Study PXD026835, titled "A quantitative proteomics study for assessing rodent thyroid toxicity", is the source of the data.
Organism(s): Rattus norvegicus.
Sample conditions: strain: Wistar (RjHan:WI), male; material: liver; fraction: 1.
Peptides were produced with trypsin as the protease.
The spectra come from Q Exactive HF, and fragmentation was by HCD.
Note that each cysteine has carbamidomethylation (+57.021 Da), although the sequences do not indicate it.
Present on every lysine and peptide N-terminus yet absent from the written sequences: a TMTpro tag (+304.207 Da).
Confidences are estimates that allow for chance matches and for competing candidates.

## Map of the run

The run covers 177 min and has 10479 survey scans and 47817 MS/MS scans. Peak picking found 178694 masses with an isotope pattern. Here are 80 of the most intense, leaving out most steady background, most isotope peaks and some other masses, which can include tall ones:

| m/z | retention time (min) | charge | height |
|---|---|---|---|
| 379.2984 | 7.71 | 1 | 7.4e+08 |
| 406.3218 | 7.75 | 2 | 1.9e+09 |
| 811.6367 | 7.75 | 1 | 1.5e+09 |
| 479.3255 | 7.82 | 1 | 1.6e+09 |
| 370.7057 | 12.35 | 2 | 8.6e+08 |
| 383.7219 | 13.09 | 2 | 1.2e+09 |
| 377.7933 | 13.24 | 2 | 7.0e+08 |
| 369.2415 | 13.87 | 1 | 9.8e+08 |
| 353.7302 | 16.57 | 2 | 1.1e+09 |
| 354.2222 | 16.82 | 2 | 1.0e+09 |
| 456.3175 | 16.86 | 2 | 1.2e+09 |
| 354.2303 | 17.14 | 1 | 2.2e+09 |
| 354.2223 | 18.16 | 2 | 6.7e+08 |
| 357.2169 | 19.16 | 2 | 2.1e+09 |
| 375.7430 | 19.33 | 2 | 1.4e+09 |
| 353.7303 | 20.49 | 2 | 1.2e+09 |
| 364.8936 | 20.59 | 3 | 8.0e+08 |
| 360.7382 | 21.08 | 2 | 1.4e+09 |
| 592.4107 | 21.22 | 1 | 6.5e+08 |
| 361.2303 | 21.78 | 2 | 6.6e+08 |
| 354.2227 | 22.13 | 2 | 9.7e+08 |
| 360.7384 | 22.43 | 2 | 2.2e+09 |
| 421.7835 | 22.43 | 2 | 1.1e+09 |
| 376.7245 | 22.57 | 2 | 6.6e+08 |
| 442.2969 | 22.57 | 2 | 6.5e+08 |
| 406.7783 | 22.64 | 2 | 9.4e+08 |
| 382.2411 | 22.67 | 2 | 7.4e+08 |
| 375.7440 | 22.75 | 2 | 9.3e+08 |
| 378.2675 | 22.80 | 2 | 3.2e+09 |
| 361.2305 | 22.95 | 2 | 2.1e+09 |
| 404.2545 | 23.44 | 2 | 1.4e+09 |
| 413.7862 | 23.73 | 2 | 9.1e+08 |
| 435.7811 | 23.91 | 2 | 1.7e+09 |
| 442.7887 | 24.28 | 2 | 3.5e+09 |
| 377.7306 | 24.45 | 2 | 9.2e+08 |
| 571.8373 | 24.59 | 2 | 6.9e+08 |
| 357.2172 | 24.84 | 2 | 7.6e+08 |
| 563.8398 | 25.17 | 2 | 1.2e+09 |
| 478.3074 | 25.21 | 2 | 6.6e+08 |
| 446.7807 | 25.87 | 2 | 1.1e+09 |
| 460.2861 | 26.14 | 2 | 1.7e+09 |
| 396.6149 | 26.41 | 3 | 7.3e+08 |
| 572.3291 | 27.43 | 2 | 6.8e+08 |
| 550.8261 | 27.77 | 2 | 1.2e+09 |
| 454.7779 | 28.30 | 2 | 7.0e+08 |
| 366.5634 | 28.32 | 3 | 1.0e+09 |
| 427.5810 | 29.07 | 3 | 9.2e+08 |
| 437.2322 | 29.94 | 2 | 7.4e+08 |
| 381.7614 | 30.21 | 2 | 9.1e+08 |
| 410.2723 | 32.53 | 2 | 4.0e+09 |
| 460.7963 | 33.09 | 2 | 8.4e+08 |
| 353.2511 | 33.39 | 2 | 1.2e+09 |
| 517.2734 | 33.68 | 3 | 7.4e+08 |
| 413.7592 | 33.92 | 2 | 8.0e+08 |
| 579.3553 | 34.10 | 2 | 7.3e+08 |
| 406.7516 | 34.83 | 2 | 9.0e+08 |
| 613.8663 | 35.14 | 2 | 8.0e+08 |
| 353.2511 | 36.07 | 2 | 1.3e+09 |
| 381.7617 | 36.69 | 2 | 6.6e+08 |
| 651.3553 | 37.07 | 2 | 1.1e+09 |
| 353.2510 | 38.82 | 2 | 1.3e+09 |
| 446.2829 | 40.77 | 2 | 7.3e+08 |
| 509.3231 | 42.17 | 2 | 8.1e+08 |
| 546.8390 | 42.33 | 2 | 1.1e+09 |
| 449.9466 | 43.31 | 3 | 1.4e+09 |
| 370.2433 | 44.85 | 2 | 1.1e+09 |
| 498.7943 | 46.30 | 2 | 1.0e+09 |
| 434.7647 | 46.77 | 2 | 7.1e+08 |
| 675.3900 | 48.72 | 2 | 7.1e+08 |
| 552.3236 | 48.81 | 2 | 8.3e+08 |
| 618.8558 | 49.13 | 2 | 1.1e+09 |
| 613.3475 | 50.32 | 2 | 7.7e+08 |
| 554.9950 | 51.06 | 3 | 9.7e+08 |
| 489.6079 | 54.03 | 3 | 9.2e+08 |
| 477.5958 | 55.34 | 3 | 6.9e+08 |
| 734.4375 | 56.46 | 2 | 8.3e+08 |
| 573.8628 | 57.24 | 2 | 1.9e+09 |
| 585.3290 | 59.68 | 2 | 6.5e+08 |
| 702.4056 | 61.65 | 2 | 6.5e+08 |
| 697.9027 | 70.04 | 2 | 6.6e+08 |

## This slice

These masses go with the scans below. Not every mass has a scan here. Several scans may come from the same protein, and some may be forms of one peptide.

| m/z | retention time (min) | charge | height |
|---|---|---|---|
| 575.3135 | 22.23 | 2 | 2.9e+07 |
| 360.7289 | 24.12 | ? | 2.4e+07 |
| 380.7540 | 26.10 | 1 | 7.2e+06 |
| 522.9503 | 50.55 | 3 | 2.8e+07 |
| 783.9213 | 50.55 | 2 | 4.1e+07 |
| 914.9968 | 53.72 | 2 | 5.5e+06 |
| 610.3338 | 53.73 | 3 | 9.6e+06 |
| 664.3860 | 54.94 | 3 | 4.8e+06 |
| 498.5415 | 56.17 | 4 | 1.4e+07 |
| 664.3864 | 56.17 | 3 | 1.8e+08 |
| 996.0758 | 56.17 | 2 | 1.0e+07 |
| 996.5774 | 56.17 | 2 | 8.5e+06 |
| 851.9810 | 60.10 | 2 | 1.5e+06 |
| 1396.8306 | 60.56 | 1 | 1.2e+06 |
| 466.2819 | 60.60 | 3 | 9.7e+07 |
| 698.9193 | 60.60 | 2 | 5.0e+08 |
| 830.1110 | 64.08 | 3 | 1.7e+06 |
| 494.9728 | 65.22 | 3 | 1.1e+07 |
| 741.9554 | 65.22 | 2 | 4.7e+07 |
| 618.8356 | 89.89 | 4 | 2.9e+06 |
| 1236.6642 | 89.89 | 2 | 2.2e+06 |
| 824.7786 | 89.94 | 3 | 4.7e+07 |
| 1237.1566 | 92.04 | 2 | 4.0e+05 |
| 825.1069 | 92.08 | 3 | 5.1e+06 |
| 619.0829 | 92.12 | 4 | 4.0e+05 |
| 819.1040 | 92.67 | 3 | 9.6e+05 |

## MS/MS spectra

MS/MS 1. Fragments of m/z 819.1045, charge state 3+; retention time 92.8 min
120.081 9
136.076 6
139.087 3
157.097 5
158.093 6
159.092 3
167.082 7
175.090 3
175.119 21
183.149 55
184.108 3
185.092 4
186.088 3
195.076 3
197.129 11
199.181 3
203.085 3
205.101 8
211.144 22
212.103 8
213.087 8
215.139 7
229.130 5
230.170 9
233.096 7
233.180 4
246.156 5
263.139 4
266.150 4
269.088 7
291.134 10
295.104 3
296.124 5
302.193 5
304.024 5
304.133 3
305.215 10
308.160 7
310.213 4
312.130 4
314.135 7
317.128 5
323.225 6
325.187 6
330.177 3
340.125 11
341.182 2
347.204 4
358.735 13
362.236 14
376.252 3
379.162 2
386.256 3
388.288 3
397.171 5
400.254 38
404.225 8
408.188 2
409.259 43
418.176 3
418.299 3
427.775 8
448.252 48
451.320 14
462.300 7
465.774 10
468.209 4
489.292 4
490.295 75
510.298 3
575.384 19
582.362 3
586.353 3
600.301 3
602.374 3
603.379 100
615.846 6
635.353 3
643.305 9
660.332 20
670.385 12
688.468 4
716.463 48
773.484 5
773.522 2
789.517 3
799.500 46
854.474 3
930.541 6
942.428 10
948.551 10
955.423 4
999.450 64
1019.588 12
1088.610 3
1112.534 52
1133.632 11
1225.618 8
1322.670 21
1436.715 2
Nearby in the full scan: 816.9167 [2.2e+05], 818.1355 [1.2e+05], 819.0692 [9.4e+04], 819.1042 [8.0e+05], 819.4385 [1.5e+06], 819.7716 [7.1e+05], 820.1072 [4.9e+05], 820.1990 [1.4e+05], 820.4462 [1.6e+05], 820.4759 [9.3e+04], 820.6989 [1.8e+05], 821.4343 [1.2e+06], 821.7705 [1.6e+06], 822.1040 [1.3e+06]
Hits:
1. GQILTMANPIIGN[Ammonia-loss]GGAPDTTAR - 0.70
From: Carbamoyl-phosphate synthase [ammonia], mitochondrial (Cps1, P07756), if the peptide is right
Fragment assignments:
ion	m/z
y1+	175.119
y2+	246.156
y3+	347.204
y4+	448.252
y6+	660.332
y10+	942.428
y11+	999.450
y12+	1112.534
y13+	1225.618
y14+	1322.670
y15+	1436.715
b1+	362.236
b2+	490.295
b3+	603.379
b4+	716.463
b6+	948.551
b7+	1019.588
b8+	1133.632
y1-NH3+	158.093
y2-NH3+	229.130
y3-NH3+	330.177
y6-NH3+	643.305
b3-NH3+	586.353
b5-H2O+	799.500
b6-H2O+	930.541
a2+	462.300
a3+	575.384
a4+	688.468
int. MA-CO	175.090
int. PI-CO	183.149
int. NP-CO	184.108
int. PD-CO	185.092
int. AN	186.088
int. LT-H2O	197.129
int. MA	203.085
int. TM-CO	205.101
int. PI	211.144
int. NP	212.103
int. PD	213.087
int. LT	215.139
int. TM	233.096
int. GN[Ammonia-loss]GG	269.088
int. PDT-H2O	296.124
int. TMA	304.133
int. PDT	314.135
int. MAN	317.128
int. NPI	325.187
int. TMAN	418.176
whole tag	305.215

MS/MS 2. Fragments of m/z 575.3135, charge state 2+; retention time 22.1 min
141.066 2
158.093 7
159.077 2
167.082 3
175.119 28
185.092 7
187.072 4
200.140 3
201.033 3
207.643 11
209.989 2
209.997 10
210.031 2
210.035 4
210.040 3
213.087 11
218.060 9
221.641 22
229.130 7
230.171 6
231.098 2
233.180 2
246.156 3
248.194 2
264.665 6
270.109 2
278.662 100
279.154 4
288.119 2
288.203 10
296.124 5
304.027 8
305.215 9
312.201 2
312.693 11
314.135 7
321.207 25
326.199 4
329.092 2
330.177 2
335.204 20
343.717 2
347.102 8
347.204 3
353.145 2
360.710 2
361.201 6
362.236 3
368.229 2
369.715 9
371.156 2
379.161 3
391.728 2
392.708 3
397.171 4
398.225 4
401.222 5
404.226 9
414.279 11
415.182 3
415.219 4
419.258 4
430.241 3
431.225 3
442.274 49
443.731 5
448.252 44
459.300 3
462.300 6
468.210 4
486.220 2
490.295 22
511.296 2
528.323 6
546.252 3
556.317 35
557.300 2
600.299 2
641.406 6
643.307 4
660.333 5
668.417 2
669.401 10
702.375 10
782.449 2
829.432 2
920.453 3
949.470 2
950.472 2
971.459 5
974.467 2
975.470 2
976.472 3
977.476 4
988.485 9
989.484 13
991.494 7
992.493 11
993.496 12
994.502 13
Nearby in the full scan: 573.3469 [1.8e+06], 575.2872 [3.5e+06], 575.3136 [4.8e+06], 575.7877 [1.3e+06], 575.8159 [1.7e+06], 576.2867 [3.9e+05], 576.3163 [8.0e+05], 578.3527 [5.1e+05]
Hits:
1. GGAPDTTAR - 0.99
From: Carbamoyl-phosphate synthase [ammonia], mitochondrial (Cps1, P07756)
Fragment assignments:
ion	m/z
y1+	175.119
y2+	246.156
y3+	347.204
y4+	448.252
y6+	660.333
b1+	362.236
b2+	419.258
b3+	490.295
b5+	702.375
y1-NH3+	158.093
y2-NH3+	229.130
y3-NH3+	330.177
y4-H2O+	430.241
y4-NH3+	431.225
y5-NH3+	546.252
y6-NH3+	643.307
a3+	462.300
whole tag	305.215

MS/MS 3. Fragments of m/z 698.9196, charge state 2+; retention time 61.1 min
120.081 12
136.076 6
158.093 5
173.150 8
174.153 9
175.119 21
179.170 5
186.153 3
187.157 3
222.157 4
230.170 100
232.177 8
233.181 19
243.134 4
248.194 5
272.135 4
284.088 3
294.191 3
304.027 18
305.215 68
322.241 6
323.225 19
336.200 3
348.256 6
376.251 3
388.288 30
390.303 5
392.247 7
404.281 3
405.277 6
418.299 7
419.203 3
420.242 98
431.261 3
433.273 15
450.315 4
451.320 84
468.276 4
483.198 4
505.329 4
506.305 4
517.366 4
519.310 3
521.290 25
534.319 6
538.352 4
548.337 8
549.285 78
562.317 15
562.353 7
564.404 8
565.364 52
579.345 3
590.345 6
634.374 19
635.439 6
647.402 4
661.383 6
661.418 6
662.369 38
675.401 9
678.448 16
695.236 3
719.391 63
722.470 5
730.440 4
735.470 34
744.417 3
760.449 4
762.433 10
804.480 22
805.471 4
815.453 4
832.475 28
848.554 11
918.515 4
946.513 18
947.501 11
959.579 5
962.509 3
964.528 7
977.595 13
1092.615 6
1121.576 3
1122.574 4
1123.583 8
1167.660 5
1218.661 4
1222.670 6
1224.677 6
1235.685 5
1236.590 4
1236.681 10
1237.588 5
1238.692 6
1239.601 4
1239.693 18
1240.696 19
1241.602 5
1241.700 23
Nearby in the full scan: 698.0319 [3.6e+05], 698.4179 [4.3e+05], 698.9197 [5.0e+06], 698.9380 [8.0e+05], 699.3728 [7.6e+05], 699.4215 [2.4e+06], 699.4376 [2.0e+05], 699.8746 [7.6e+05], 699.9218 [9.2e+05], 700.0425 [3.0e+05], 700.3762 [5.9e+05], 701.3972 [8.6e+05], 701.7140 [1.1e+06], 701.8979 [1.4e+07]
Hits:
1. DELGLNK - 0.99
From: Carbamoyl-phosphate synthase [ammonia], mitochondrial (Cps1, P07756)
Fragment assignments:
ion	m/z
y1+	451.320
y2+	565.364
y3+	678.448
y4+	735.470
y5+	848.554
y6+	977.595
b1+	420.242
b2+	549.285
b3+	662.369
b4+	719.391
b5+	832.475
b6+	946.513
y2-NH3+	548.337
y3-NH3+	661.418
y6-H2O+	959.579
a1+	392.247
a2+	521.290
a3+	634.374
a5+	804.480
int. EL	243.134
whole tag	305.215

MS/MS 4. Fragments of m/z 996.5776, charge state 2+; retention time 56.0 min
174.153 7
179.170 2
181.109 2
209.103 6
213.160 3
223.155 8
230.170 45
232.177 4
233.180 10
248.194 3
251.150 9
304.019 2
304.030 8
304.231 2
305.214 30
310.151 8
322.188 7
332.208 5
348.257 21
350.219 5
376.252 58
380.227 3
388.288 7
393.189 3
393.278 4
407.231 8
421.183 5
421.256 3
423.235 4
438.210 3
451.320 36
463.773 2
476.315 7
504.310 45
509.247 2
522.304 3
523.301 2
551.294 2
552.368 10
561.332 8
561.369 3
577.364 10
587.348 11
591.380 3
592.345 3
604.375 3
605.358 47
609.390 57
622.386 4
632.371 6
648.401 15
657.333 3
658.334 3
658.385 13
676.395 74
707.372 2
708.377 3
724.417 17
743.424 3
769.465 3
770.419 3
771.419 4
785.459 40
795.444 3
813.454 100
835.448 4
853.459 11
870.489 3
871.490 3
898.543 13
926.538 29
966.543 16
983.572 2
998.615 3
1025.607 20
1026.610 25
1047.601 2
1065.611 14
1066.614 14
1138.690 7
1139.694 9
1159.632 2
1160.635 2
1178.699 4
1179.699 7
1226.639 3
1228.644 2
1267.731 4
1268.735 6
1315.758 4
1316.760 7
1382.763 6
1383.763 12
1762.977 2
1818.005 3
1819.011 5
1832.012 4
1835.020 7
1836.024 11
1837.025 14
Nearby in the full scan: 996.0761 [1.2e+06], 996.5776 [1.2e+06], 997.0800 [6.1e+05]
Hits:
1. AQTAHIVLEDGTK at M+1 - 0.99
From: Carbamoyl-phosphate synthase [ammonia], mitochondrial (Cps1, P07756)
Fragment assignments:
ion	m/z
y1+	451.320
y2+	552.368
y3+	609.390
y4+	724.417
y5+	853.459
y6+	966.543
y7+	1065.611
y8+	1178.699
y9+	1315.758
y9++	658.385
b1+	376.252
b2+	504.310
b3+	605.358
b4+	676.395
b5+	813.454
b6+	926.538
b6++	463.773
b7+	1025.607
b8+	1138.690
b9+	1267.731
b10+	1382.763
y3-H2O+	591.380
y5-H2O+	835.448
y7-H2O+	1047.601
b3-H2O+	587.348
b5-H2O+	795.444
b8-NH3++	561.332
a1+	348.257
a2+	476.315
a3+	577.364
a4+	648.401
a5+	785.459
a6+	898.543
int. AH-CO	181.109
int. AH	209.103
int. IV	213.160
int. HI-CO	223.155
int. HI	251.150
int. TAH	310.151
int. AHI	322.188
int. HIV	350.219
int. AHIV	421.256
int. TAHI	423.235
int. QTAH	438.210
whole tag	305.214
b7+ isotope	1026.610
y7+ isotope	1066.614
b8+ isotope	1139.694
y8+ isotope	1179.699
b9+ isotope	1268.735
y9+ isotope	1316.760
b10+ isotope	1383.763

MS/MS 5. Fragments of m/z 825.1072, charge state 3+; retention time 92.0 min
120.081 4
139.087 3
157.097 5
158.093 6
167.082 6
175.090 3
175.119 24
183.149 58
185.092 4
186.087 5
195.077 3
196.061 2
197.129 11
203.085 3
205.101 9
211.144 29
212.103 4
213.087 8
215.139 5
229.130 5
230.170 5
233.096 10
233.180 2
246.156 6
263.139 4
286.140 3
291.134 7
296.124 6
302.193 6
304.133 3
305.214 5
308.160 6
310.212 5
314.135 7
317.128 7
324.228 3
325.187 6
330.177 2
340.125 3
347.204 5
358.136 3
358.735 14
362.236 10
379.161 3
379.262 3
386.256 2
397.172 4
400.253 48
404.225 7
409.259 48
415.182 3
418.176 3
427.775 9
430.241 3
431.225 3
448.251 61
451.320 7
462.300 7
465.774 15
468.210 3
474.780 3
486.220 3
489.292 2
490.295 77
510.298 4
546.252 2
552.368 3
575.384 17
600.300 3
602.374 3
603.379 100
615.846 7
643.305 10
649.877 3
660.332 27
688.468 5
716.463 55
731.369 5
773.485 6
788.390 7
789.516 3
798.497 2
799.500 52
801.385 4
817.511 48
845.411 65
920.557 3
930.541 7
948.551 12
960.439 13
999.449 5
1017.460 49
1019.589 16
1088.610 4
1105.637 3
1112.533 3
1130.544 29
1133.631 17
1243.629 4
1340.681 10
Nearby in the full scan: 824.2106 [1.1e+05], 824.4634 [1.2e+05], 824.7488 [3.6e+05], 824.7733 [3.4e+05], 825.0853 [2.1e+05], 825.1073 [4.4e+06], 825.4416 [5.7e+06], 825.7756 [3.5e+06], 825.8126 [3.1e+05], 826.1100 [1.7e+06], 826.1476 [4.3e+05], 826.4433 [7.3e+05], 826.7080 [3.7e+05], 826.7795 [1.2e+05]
Compared with scan 2, this peptide measures about 1323.69 Da heavier. Recurring here: that scan's b1+, y1+, y2+, y3+, y4+ and y6+.
Hits:
1. GQILTMANPIIGN[Deamidated]GGAPDTTAR - 0.99
From: Carbamoyl-phosphate synthase [ammonia], mitochondrial (Cps1, P07756)
Fragment assignments:
ion	m/z
y1+	175.119
y2+	246.156
y3+	347.204
y4+	448.251
y6+	660.332
y7+	731.369
y8+	788.390
y9+	845.411
y10+	960.439
y11+	1017.460
y12+	1130.544
y13+	1243.629
y14+	1340.681
b1+	362.236
b2+	490.295
b3+	603.379
b4+	716.463
b5+	817.511
b6+	948.551
b7+	1019.589
b8+	1133.631
y1-NH3+	158.093
y2-NH3+	229.130
y3-NH3+	330.177
y4-H2O+	430.241
y4-NH3+	431.225
y5-NH3+	546.252
y6-NH3+	643.305
y11-H2O+	999.449
y12-H2O+	1112.533
b5-H2O+	799.500
b6-H2O+	930.541
a2+	462.300
a3+	575.384
a4+	688.468
a5+	789.516
a6+	920.557
a8+	1105.637
int. MA-CO	175.090
int. PI-CO	183.149
int. PD-CO	185.092
int. AN	186.087
int. LT-H2O	197.129
int. MA	203.085
int. TM-CO	205.101
int. PI	211.144
int. NP	212.103
int. PD	213.087
int. LT	215.139
int. TM	233.096
int. IGN[Deamidated]	286.140
int. PDT-H2O	296.124
int. TMA	304.133
int. PDT	314.135
int. MAN	317.128
int. PII	324.228
int. NPI	325.187
int. PDTT	415.182
int. TMAN	418.176
int. PDTTA	486.220
whole tag	305.214

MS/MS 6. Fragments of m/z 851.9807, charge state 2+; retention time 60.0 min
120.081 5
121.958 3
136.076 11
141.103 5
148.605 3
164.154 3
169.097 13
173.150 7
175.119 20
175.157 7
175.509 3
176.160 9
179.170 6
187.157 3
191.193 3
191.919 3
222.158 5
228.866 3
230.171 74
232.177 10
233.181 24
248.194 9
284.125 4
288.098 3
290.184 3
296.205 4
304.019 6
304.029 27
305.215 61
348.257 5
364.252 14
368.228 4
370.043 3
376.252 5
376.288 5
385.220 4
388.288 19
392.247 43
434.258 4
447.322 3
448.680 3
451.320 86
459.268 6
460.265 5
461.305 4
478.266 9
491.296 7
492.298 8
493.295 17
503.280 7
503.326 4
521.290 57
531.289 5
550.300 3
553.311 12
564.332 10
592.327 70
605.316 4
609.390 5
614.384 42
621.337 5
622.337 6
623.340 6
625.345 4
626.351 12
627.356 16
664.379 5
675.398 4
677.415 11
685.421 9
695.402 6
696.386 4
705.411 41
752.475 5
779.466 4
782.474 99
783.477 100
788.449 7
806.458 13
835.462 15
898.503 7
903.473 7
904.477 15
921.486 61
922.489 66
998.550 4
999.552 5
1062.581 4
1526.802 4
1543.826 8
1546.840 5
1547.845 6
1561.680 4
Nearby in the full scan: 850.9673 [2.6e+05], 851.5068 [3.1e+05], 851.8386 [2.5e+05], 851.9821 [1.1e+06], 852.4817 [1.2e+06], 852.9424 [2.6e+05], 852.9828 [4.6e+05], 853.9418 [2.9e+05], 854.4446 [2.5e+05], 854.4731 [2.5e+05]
Hits:
1. SEALTDPAYK - 0.99
From: Carbamoyl-phosphate synthase [ammonia], mitochondrial (Cps1, P07756)
Fragment assignments:
ion	m/z
y1+	451.320
y2+	614.384
y3+	685.421
y4+	782.474
y6+	998.550
b1+	392.247
b2+	521.290
b3+	592.327
b4+	705.411
b5+	806.458
b6+	921.486
b2-H2O+	503.280
b5-H2O+	788.449
b6-H2O+	903.473
a1+	364.252
a2+	493.295
a3+	564.332
a4+	677.415
int. PA-CO	141.103
int. PA	169.097
int. DPA	284.125
imm. Y	136.076
whole tag	305.215
y4+ isotope	783.477
b6+ isotope	922.489
y6+ isotope	999.552

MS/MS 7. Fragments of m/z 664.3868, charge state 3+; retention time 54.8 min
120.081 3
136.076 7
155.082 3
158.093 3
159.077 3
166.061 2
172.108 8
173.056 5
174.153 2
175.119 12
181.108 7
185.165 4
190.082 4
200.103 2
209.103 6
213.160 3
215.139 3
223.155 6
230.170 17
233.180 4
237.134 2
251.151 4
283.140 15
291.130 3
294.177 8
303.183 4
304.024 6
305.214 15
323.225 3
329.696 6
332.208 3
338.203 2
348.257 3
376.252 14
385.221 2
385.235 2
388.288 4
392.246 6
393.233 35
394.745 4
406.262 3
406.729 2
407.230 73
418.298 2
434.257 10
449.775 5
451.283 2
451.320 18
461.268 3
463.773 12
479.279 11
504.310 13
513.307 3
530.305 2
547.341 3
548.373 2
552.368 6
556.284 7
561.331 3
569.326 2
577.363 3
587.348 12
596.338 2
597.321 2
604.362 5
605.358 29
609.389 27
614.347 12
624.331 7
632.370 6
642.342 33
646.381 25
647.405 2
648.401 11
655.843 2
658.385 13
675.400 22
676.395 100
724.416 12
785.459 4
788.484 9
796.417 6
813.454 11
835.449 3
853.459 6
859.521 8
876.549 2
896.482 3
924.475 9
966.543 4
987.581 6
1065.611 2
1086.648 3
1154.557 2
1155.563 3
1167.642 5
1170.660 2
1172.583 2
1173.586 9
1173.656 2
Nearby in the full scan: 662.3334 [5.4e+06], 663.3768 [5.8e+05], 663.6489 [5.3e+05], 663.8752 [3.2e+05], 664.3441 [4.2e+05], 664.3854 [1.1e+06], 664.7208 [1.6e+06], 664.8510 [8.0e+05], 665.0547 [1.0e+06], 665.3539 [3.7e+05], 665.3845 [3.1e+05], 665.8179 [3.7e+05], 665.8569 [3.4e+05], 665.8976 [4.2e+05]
Hits:
1. AQTAHIVLEDGTK - 0.99
From: Carbamoyl-phosphate synthase [ammonia], mitochondrial (Cps1, P07756)
Fragment assignments:
ion	m/z
y1+	451.320
y2+	552.368
y3+	609.389
y4+	724.416
y5+	853.459
y6+	966.543
y7+	1065.611
y9++	658.385
b1+	376.252
b2+	504.310
b3+	605.358
b4+	676.395
b5+	813.454
b5++	407.230
b6++	463.773
b7++	513.307
y5-H2O+	835.449
b3-H2O+	587.348
b8-NH3++	561.331
a1+	348.257
a3+	577.363
a4+	648.401
a5+	785.459
int. GT	159.077
int. DG	173.056
int. AH-CO	181.108
int. IV-CO	185.165
int. AH	209.103
int. IV	213.160
int. HI-CO	223.155
int. HI	251.151
whole tag	305.214

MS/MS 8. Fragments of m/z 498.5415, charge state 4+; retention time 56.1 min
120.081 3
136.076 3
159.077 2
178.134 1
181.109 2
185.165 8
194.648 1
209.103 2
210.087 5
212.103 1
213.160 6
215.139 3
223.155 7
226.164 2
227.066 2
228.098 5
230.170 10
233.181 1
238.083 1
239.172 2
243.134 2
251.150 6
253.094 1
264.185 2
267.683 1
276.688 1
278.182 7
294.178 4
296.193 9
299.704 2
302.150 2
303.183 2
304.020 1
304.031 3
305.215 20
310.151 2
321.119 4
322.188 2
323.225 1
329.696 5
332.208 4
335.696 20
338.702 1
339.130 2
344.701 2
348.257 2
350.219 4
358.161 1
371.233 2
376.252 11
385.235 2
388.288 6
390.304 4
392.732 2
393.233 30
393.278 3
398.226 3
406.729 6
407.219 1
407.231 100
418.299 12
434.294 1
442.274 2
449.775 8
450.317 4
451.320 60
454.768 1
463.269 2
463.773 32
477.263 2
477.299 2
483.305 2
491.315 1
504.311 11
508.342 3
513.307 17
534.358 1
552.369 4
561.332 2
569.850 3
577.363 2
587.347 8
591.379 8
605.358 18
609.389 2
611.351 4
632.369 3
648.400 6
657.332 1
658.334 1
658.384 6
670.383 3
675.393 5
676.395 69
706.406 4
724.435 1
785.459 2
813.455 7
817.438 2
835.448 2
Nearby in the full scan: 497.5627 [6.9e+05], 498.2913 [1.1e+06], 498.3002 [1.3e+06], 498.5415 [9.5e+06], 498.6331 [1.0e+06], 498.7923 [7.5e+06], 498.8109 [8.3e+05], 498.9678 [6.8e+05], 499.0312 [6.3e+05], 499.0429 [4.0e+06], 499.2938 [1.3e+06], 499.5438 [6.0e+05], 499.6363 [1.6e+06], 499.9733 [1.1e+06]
Same neutral mass as scan 7, at another charge. Recurring here: that scan's b5+, b5++, b6++, b7++, y1+, y2+, y3+ and y9++.
Hits:
1. AQTAHIVLEDGTK - 0.99
From: Carbamoyl-phosphate synthase [ammonia], mitochondrial (Cps1, P07756)
Fragment assignments:
ion	m/z
y1+	451.320
y1++	226.164
y2+	552.369
y2++	276.688
y3+	609.389
y9++	658.384
b1+	376.252
b2+	504.311
b3+	605.358
b4+	676.395
b5+	813.455
b5++	407.231
b6++	463.773
b7++	513.307
b8++	569.850
y1-NH3+	434.294
y2-H2O+	534.358
y2-H2O++	267.683
y3-H2O+	591.379
y3-H2O++	296.193
y4-H2O+	706.406
y5-H2O+	835.448
b3-H2O+	587.347
b5-H2O++	398.226
b6-H2O++	454.768
b8-NH3++	561.332
a1+	348.257
a3+	577.363
a4+	648.400
a5+	785.459
int. GT	159.077
int. AH-CO	181.109
int. IV-CO	185.165
int. AH	209.103
int. IV	213.160
int. LE-CO	215.139
int. HI-CO	223.155
int. LE	243.134
int. HI	251.150
int. TAH	310.151
int. AHI	322.188
int. HIV	350.219
int. LED	358.161
whole tag	305.215

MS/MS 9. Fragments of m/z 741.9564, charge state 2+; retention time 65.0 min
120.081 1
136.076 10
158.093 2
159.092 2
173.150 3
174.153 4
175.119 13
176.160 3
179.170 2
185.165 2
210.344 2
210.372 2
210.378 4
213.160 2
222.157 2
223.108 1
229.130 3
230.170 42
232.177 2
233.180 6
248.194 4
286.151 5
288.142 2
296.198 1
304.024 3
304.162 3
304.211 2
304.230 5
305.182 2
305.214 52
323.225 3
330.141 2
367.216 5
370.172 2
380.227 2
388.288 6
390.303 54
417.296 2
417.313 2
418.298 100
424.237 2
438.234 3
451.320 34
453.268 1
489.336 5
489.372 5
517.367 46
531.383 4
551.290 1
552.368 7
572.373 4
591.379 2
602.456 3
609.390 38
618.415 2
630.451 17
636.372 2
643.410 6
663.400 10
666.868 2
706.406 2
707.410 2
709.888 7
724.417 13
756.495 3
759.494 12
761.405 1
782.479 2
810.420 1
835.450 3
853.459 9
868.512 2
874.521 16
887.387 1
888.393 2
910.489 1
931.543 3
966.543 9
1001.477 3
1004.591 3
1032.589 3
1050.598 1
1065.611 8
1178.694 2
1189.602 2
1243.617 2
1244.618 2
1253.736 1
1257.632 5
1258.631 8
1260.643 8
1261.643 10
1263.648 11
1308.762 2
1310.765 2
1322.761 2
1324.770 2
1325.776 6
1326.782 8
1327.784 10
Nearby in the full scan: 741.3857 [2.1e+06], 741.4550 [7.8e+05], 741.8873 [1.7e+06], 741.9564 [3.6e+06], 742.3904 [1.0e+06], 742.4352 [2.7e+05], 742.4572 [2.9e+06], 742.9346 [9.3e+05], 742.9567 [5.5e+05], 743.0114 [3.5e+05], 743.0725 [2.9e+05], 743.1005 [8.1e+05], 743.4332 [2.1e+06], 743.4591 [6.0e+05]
Compared with scan 8, this peptide measures about 508.24 Da lighter. Recurring here: scan 8's y1+, y2+ and y3+.
Hits:
1. IVLEDGTK - 0.99
From: Carbamoyl-phosphate synthase [ammonia], mitochondrial (Cps1, P07756)
Fragment assignments:
ion	m/z
y1+	451.320
y2+	552.368
y3+	609.390
y4+	724.417
y5+	853.459
y6+	966.543
y7+	1065.611
b1+	418.298
b2+	517.367
b3+	630.451
b4+	759.494
b5+	874.521
b6+	931.543
b7+	1032.589
y3-H2O+	591.379
y4-H2O+	706.406
y5-H2O+	835.450
a1+	390.303
a2+	489.372
a3+	602.456
a7+	1004.591
int. VL-CO	185.165
int. VL	213.160
whole tag	305.214

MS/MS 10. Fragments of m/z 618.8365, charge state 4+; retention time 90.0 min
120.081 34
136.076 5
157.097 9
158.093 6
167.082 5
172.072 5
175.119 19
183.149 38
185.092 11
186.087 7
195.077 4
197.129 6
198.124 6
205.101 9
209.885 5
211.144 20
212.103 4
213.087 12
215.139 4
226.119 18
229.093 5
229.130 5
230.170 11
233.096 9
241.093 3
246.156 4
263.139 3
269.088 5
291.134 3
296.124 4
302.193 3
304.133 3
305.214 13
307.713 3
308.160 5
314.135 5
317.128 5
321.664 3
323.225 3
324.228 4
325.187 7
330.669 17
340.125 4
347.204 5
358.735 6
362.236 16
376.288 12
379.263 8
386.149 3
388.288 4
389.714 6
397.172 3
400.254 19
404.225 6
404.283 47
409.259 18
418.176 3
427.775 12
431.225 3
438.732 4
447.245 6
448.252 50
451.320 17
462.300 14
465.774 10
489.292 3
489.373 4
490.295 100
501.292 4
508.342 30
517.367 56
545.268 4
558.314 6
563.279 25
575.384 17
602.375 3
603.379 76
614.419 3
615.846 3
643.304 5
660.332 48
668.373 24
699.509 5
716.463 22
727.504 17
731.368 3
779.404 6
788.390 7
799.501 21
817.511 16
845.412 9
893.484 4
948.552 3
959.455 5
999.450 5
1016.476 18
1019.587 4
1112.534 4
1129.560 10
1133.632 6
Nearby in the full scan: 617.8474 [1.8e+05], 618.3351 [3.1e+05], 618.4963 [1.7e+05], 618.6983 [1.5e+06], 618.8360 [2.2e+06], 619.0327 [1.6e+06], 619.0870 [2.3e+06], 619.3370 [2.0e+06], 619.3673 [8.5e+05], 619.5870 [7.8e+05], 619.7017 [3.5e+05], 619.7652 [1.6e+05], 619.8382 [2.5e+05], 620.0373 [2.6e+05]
Relative to scan 5, this peptide measures about 0.98 Da lighter. Shared peaks include scan 5's y1+, y2+, y3+, y4+, y6+, y7+, y8+ and y9+. Moved by the same mass: scan 5's y10+ to 959.455, y11+ to 1016.476, y12+ to 1129.560.
Hits:
1. GQILTMANPIIGNGGAPDTTAR - 0.99
From: Carbamoyl-phosphate synthase [ammonia], mitochondrial (Cps1, P07756)
Fragment assignments:
ion	m/z
y1+	175.119
y2+	246.156
y3+	347.204
y4+	448.252
y5+	563.279
y6+	660.332
y6++	330.669
y7+	731.368
y8+	788.390
y9+	845.412
y10+	959.455
y11+	1016.476
y12+	1129.560
b1+	362.236
b2+	490.295
b3+	603.379
b4+	716.463
b5+	817.511
b6+	948.552
b7+	1019.587
b8+	1133.632
y1-NH3+	158.093
y2-NH3+	229.130
y4-NH3+	431.225
y5-H2O+	545.268
y6-NH3+	643.304
y6-H2O++	321.664
y11-NH3+	999.450
y12-NH3+	1112.534
b5-H2O+	799.501
a2+	462.300
a3+	575.384
int. GN	172.072
int. PI-CO	183.149
int. PD-CO	185.092
int. AN	186.087
int. LT-H2O	197.129
int. TM-CO	205.101
int. PI	211.144
int. NP	212.103
int. PD	213.087
int. LT	215.139
int. GAP	226.119
int. GNG	229.093
int. TM	233.096
int. PDT-H2O	296.124
int. TMA	304.133
int. PDT	314.135
int. MAN	317.128
int. PII	324.228
int. NPI	325.187
int. TMAN	418.176
whole tag	305.214
Probable second peptide in the scan: VIPLFSPQCGK [z=3] - y1+ 451.320, y2+ 508.342, b2+ 517.367, b3+ 614.419, y3+ 668.373, b4+ 727.504, y5+ 893.484

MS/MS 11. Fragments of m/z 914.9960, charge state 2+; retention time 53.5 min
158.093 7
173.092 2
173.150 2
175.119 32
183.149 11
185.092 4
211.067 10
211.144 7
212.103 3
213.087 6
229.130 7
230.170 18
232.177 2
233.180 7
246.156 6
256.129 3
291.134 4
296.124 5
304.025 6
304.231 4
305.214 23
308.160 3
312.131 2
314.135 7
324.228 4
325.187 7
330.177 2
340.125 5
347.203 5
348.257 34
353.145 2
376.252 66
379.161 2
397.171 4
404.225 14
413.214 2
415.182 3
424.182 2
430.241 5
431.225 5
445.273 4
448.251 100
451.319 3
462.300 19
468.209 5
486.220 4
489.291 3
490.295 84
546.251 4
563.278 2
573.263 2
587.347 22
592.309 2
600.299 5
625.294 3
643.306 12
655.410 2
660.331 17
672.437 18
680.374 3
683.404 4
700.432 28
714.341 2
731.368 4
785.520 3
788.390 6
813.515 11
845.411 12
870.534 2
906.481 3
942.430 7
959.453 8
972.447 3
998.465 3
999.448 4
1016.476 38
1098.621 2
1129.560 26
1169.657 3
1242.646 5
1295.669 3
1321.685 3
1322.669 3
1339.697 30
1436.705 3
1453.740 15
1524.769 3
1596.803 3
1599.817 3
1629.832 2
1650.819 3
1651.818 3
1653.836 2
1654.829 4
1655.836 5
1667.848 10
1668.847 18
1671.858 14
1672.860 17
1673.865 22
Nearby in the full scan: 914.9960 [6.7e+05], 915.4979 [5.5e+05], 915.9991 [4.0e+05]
Against scan 10, the neutral mass is about 643.34 Da lighter. The peaks in common include that scan's y5+, y6+, y7+, y8+, y9+, y10+, y11+ and y12+. Moved by the same mass: that scan's b7+ to 376.252 (b1+ here), b8+ to 490.295 (b2+ here).
Hits:
1. ANPIIGNGGAPDTTAR - 0.99
From: Carbamoyl-phosphate synthase [ammonia], mitochondrial (Cps1, P07756)
Fragment assignments:
ion	m/z
y1+	175.119
y2+	246.156
y3+	347.203
y4+	448.251
y5+	563.278
y6+	660.331
y7+	731.368
y8+	788.390
y9+	845.411
y10+	959.453
y11+	1016.476
y12+	1129.560
y13+	1242.646
y14+	1339.697
y15+	1453.740
b1+	376.252
b2+	490.295
b3+	587.347
b4+	700.432
b5+	813.515
b6+	870.534
b9+	1098.621
b10+	1169.657
y1-NH3+	158.093
y2-NH3+	229.130
y3-NH3+	330.177
y4-H2O+	430.241
y4-NH3+	431.225
y5-NH3+	546.251
y6-NH3+	643.306
y7-NH3+	714.341
y10-NH3+	942.430
y11-H2O+	998.465
y11-NH3+	999.448
y14-H2O+	1321.685
y14-NH3+	1322.669
y15-NH3+	1436.705
b4-NH3+	683.404
a1+	348.257
a2+	462.300
a4+	672.437
a5+	785.520
p-NH3++	906.481
int. TA	173.092
int. PI-CO	183.149
int. PD-CO	185.092
int. PI	211.144
int. NP	212.103
int. PD	213.087
int. PDT-H2O	296.124
int. PDT	314.135
int. PII	324.228
int. NPI	325.187
int. PDTT	415.182
int. PDTTA	486.220
whole tag	305.214

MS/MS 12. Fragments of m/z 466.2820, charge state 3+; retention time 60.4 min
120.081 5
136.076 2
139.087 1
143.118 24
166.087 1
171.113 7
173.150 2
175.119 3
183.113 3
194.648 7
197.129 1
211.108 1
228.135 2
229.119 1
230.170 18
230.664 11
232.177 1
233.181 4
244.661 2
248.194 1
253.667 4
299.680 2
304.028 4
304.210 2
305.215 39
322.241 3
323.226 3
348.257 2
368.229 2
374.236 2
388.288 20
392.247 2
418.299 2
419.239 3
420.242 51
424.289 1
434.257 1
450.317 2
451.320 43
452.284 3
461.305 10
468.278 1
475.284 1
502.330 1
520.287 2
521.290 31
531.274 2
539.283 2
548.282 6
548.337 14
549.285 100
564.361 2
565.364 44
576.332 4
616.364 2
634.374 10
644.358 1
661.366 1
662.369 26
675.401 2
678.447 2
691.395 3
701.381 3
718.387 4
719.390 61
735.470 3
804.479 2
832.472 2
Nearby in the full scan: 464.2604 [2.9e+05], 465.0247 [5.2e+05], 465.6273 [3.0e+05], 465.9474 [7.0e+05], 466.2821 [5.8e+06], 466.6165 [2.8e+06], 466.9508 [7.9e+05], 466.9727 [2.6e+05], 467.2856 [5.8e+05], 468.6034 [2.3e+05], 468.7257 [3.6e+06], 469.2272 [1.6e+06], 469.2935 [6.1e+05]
Same neutral mass as scan 3, in a different charge state. Shared peaks include that scan's b2+, b3+, b4+, b5+, y1+, y2+, y3+ and y4+.
Hits:
1. DELGLNK - 0.99
From: Carbamoyl-phosphate synthase [ammonia], mitochondrial (Cps1, P07756)
Fragment assignments:
ion	m/z
y1+	451.320
y2+	565.364
y3+	678.447
y4+	735.470
b1+	420.242
b2+	549.285
b3+	662.369
b4+	719.390
b5+	832.472
y2-NH3+	548.337
b2-H2O+	531.274
b3-H2O+	644.358
b4-H2O+	701.381
a1+	392.247
a2+	521.290
a3+	634.374
a4+	691.395
a5+	804.479
int. LG-CO	143.118
int. LG	171.113
int. LN	228.135
whole tag	305.215

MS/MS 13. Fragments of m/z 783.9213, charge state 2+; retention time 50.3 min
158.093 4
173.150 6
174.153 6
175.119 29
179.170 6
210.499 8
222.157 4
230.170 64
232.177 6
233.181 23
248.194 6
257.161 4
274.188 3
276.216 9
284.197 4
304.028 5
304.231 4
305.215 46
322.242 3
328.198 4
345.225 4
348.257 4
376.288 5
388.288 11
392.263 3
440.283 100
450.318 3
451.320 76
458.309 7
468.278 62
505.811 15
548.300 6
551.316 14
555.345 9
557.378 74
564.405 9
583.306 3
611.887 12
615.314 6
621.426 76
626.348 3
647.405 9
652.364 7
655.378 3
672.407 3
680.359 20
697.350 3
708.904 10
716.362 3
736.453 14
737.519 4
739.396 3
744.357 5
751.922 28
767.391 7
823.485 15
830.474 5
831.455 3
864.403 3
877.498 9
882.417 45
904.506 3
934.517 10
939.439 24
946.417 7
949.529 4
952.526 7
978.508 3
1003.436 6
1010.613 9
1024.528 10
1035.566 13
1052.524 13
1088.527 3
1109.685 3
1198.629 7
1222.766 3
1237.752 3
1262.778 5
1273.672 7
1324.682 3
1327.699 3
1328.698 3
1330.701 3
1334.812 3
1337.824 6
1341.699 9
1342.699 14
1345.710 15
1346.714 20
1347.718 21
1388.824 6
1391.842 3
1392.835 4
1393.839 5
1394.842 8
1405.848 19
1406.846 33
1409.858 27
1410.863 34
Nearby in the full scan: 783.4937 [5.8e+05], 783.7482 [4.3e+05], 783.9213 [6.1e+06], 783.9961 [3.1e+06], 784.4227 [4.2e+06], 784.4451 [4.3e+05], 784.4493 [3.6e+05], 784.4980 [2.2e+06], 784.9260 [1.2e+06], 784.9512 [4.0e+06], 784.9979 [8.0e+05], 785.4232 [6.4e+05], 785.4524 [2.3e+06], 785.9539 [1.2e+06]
Hits:
1. YM[Oxidation]ESDGIK - 0.99
From: Carbamoyl-phosphate synthase [ammonia], mitochondrial (Cps1, P07756)
Fragment assignments:
ion	m/z
y1+	451.320
y2+	564.405
y3+	621.426
y4+	736.453
y5+	823.485
y6+	952.526
b1+	468.278
b2+	615.314
b3+	744.357
b5+	946.417
b6+	1003.436
y6-H2O+	934.517
y7-CH4SO+	1035.566
b2-CH4SO+	551.316
b3-CH4SO+	680.359
b4-CH4SO+	767.391
b5-CH4SO+	882.417
b6-CH4SO+	939.439
b7-CH4SO+	1052.524
a1+	440.283
a3+	716.362
p-CH4SO++	751.922
whole tag	305.215

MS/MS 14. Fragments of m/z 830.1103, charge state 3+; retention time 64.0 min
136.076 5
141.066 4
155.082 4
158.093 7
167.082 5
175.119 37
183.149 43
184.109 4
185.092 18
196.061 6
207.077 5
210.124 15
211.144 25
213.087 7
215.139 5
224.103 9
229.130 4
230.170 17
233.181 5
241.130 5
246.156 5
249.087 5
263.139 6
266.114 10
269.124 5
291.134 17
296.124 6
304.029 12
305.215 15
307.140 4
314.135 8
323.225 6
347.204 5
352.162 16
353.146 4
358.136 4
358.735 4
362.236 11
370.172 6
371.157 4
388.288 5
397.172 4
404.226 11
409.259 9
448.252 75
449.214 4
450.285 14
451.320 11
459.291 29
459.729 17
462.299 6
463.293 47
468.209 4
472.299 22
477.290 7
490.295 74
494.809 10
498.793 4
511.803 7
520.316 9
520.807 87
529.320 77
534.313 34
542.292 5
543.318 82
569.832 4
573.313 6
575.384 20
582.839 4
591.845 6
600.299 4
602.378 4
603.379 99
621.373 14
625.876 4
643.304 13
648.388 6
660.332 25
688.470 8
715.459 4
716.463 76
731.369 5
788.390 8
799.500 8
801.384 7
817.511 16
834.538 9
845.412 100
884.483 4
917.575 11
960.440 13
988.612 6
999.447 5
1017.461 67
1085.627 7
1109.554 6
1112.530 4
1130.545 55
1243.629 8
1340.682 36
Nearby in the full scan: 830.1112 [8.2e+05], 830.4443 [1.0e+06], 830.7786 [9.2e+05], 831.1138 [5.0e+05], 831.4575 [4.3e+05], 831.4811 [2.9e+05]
Relative to scan 10, the neutral mass is about 15.99 Da heavier. The peaks in common include that scan's y1+, y2+, y3+, y4+, y6+, y7+, y8+ and y9+.
Hits:
1. GQILTM[Oxidation]ANPIIGNGGAPDTTAR - 0.99
From: Carbamoyl-phosphate synthase [ammonia], mitochondrial (Cps1, P07756)
Fragment assignments:
ion	m/z
y1+	175.119
y2+	246.156
y3+	347.204
y4+	448.252
y6+	660.332
y7+	731.369
y8+	788.390
y9+	845.412
b1+	362.236
b2+	490.295
b3+	603.379
b4+	716.463
b5+	817.511
y1-NH3+	158.093
y2-NH3+	229.130
y6-NH3+	643.304
y11-NH3+	999.447
y12-NH3+	1112.530
b5-H2O+	799.500
b8-CH4SO+	1085.627
a2+	462.299
a3+	575.384
a4+	688.470
int. PDT-H2O	296.124
int. PDT	314.135
whole tag	305.215

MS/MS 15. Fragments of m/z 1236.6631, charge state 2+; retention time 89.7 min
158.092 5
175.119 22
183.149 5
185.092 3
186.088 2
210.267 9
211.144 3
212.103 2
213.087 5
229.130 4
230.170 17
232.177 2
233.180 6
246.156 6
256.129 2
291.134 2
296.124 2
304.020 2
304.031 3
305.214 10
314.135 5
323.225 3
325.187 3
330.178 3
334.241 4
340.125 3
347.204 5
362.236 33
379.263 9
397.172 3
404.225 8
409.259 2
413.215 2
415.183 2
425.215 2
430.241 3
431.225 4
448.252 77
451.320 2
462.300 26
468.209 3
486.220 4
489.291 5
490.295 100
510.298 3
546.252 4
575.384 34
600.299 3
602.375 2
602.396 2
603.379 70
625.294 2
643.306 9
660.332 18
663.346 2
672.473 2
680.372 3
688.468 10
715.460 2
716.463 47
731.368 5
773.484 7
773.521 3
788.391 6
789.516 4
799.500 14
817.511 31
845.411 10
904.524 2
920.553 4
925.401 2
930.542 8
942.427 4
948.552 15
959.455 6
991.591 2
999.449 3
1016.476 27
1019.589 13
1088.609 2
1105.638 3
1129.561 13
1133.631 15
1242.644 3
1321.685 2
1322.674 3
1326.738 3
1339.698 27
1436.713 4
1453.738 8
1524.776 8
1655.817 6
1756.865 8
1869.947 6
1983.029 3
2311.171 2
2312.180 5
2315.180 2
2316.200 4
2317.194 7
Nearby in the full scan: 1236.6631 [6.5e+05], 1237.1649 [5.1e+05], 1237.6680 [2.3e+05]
Same neutral mass as scan 10, in a different charge state and at about the same time. Shared peaks include that scan's y4+, y6+, y7+, y8+, y9+, y10+, y11+ and y12+.
Hits:
1. GQILTMANPIIGNGGAPDTTAR - 0.99
From: Carbamoyl-phosphate synthase [ammonia], mitochondrial (Cps1, P07756)
Fragment assignments:
ion	m/z
y1+	175.119
y2+	246.156
y3+	347.204
y4+	448.252
y6+	660.332
y7+	731.368
y8+	788.391
y9+	845.411
y10+	959.455
y11+	1016.476
y12+	1129.561
y13+	1242.644
y14+	1339.698
y15+	1453.738
y16+	1524.776
y17+	1655.817
y18+	1756.865
y19+	1869.947
y20+	1983.029
b1+	362.236
b2+	490.295
b3+	603.379
b4+	716.463
b5+	817.511
b6+	948.552
b7+	1019.589
b8+	1133.631
y1-NH3+	158.092
y2-NH3+	229.130
y3-NH3+	330.178
y4-H2O+	430.241
y4-NH3+	431.225
y5-NH3+	546.252
y6-NH3+	643.306
y10-NH3+	942.427
y11-NH3+	999.449
y14-H2O+	1321.685
y14-NH3+	1322.674
y15-NH3+	1436.713
b5-H2O+	799.500
b6-H2O+	930.542
b10-NH3+	1326.738
a1+	334.241
a2+	462.300
a3+	575.384
a4+	688.468
a5+	789.516
a6+	920.553
a7+	991.591
a8+	1105.638
int. PI-CO	183.149
int. PD-CO	185.092
int. AN	186.088
int. PI	211.144
int. NP	212.103
int. PD	213.087
int. PDT-H2O	296.124
int. PDT	314.135
int. NPI	325.187
int. PDTT	415.183
int. PDTTA	486.220
whole tag	305.214

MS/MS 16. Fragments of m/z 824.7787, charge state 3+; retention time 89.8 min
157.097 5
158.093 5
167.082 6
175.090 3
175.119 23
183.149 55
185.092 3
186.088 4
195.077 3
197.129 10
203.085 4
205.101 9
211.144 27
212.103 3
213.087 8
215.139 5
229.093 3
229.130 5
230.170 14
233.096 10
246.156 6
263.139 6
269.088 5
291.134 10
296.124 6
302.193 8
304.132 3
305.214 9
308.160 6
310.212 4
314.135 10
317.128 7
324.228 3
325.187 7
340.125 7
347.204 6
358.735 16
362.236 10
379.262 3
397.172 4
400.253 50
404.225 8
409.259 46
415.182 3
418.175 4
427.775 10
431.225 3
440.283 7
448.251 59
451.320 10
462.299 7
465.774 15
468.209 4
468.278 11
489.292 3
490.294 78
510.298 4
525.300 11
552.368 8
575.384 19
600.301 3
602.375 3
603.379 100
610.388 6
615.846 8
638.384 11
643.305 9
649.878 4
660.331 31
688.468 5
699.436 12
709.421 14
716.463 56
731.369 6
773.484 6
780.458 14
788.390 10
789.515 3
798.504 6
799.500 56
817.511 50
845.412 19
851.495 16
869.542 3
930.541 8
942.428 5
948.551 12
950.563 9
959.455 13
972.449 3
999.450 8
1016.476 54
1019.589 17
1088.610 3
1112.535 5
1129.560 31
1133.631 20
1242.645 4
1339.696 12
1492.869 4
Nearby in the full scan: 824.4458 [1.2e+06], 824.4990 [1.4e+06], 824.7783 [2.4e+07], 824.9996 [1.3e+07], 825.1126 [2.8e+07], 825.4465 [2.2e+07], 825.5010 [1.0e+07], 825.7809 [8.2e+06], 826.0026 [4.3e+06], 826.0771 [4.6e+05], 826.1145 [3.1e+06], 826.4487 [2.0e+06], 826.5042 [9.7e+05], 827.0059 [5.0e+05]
Same neutral mass as scan 10, at another charge and at about the same time. Shared peaks include that scan's y4+, y6+, y7+, y8+, y9+, y10+, y11+ and y12+.
Hits:
1. GQILTMANPIIGNGGAPDTTAR - 0.99
From: Carbamoyl-phosphate synthase [ammonia], mitochondrial (Cps1, P07756)
Fragment assignments:
ion	m/z
y1+	175.119
y2+	246.156
y3+	347.204
y4+	448.251
y6+	660.331
y7+	731.369
y8+	788.390
y9+	845.412
y10+	959.455
y11+	1016.476
y12+	1129.560
y13+	1242.645
y14+	1339.696
b1+	362.236
b2+	490.294
b3+	603.379
b4+	716.463
b5+	817.511
b6+	948.551
b7+	1019.589
b8+	1133.631
y1-NH3+	158.093
y2-NH3+	229.130
y4-NH3+	431.225
y6-NH3+	643.305
y10-NH3+	942.428
y11-NH3+	999.450
y12-NH3+	1112.535
b4-NH3+	699.436
b5-H2O+	799.500
b6-H2O+	930.541
a2+	462.299
a3+	575.384
a4+	688.468
a5+	789.515
int. MA-CO	175.090
int. PI-CO	183.149
int. PD-CO	185.092
int. AN	186.088
int. LT-H2O	197.129
int. MA	203.085
int. TM-CO	205.101
int. PI	211.144
int. NP	212.103
int. PD	213.087
int. LT	215.139
int. GNG	229.093
int. TM	233.096
int. PDT-H2O	296.124
int. TMA	304.132
int. PDT	314.135
int. MAN	317.128
int. PII	324.228
int. NPI	325.187
int. PDTT	415.182
int. TMAN	418.175
whole tag	305.214

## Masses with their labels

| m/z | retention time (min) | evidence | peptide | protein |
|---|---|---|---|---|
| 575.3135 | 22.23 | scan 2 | GGAPDTTAR | Cps1 |
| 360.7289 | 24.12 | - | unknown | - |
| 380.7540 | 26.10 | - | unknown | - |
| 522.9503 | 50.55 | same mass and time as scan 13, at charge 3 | YM[Oxidation]ESDGIK | Cps1 |
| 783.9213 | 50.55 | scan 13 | YM[Oxidation]ESDGIK | Cps1 |
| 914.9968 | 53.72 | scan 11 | ANPIIGNGGAPDTTAR | Cps1 |
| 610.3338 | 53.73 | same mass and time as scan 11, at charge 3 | ANPIIGNGGAPDTTAR | Cps1 |
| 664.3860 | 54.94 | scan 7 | AQTAHIVLEDGTK | Cps1 |
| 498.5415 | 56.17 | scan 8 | AQTAHIVLEDGTK | Cps1 |
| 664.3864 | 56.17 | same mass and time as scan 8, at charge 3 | AQTAHIVLEDGTK | Cps1 |
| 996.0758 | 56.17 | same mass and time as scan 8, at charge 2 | AQTAHIVLEDGTK | Cps1 |
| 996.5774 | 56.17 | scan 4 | AQTAHIVLEDGTK at M+1 | Cps1 |
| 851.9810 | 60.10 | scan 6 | SEALTDPAYK | Cps1 |
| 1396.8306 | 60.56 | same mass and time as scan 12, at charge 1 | DELGLNK | Cps1 |
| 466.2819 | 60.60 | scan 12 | DELGLNK | Cps1 |
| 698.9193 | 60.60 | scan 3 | DELGLNK | Cps1 |
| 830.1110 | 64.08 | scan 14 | GQILTM[Oxidation]ANPIIGNGGAPDTTAR | Cps1 |
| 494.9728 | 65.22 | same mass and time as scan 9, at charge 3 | IVLEDGTK | Cps1 |
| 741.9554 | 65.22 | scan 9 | IVLEDGTK | Cps1 |
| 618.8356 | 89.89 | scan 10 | GQILTMANPIIGNGGAPDTTAR | Cps1 |
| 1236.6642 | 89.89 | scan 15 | GQILTMANPIIGNGGAPDTTAR | Cps1 |
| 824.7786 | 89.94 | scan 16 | GQILTMANPIIGNGGAPDTTAR | Cps1 |
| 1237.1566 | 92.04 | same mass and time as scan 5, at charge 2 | GQILTMANPIIGN[Deamidated]GGAPDTTAR | Cps1 |
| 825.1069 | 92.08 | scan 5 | GQILTMANPIIGN[Deamidated]GGAPDTTAR | Cps1 |
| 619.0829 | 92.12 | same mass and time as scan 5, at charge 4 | GQILTMANPIIGN[Deamidated]GGAPDTTAR | Cps1 |
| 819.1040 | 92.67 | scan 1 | GQILTMANPIIGN[Ammonia-loss]GGAPDTTAR (uncertain) | Cps1, if the peptide is right |

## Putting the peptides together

- Scans 2, 3, 4, 5, 6, 7, 8, 9, 10, 11, 12, 13, 14, 15 and 16: 8 peptides of Carbamoyl-phosphate synthase [ammonia], mitochondrial (Cps1, P07756). These scans cover residues 43-55 and 81-127 of its 1500 residues. Scan 1 may belong here too.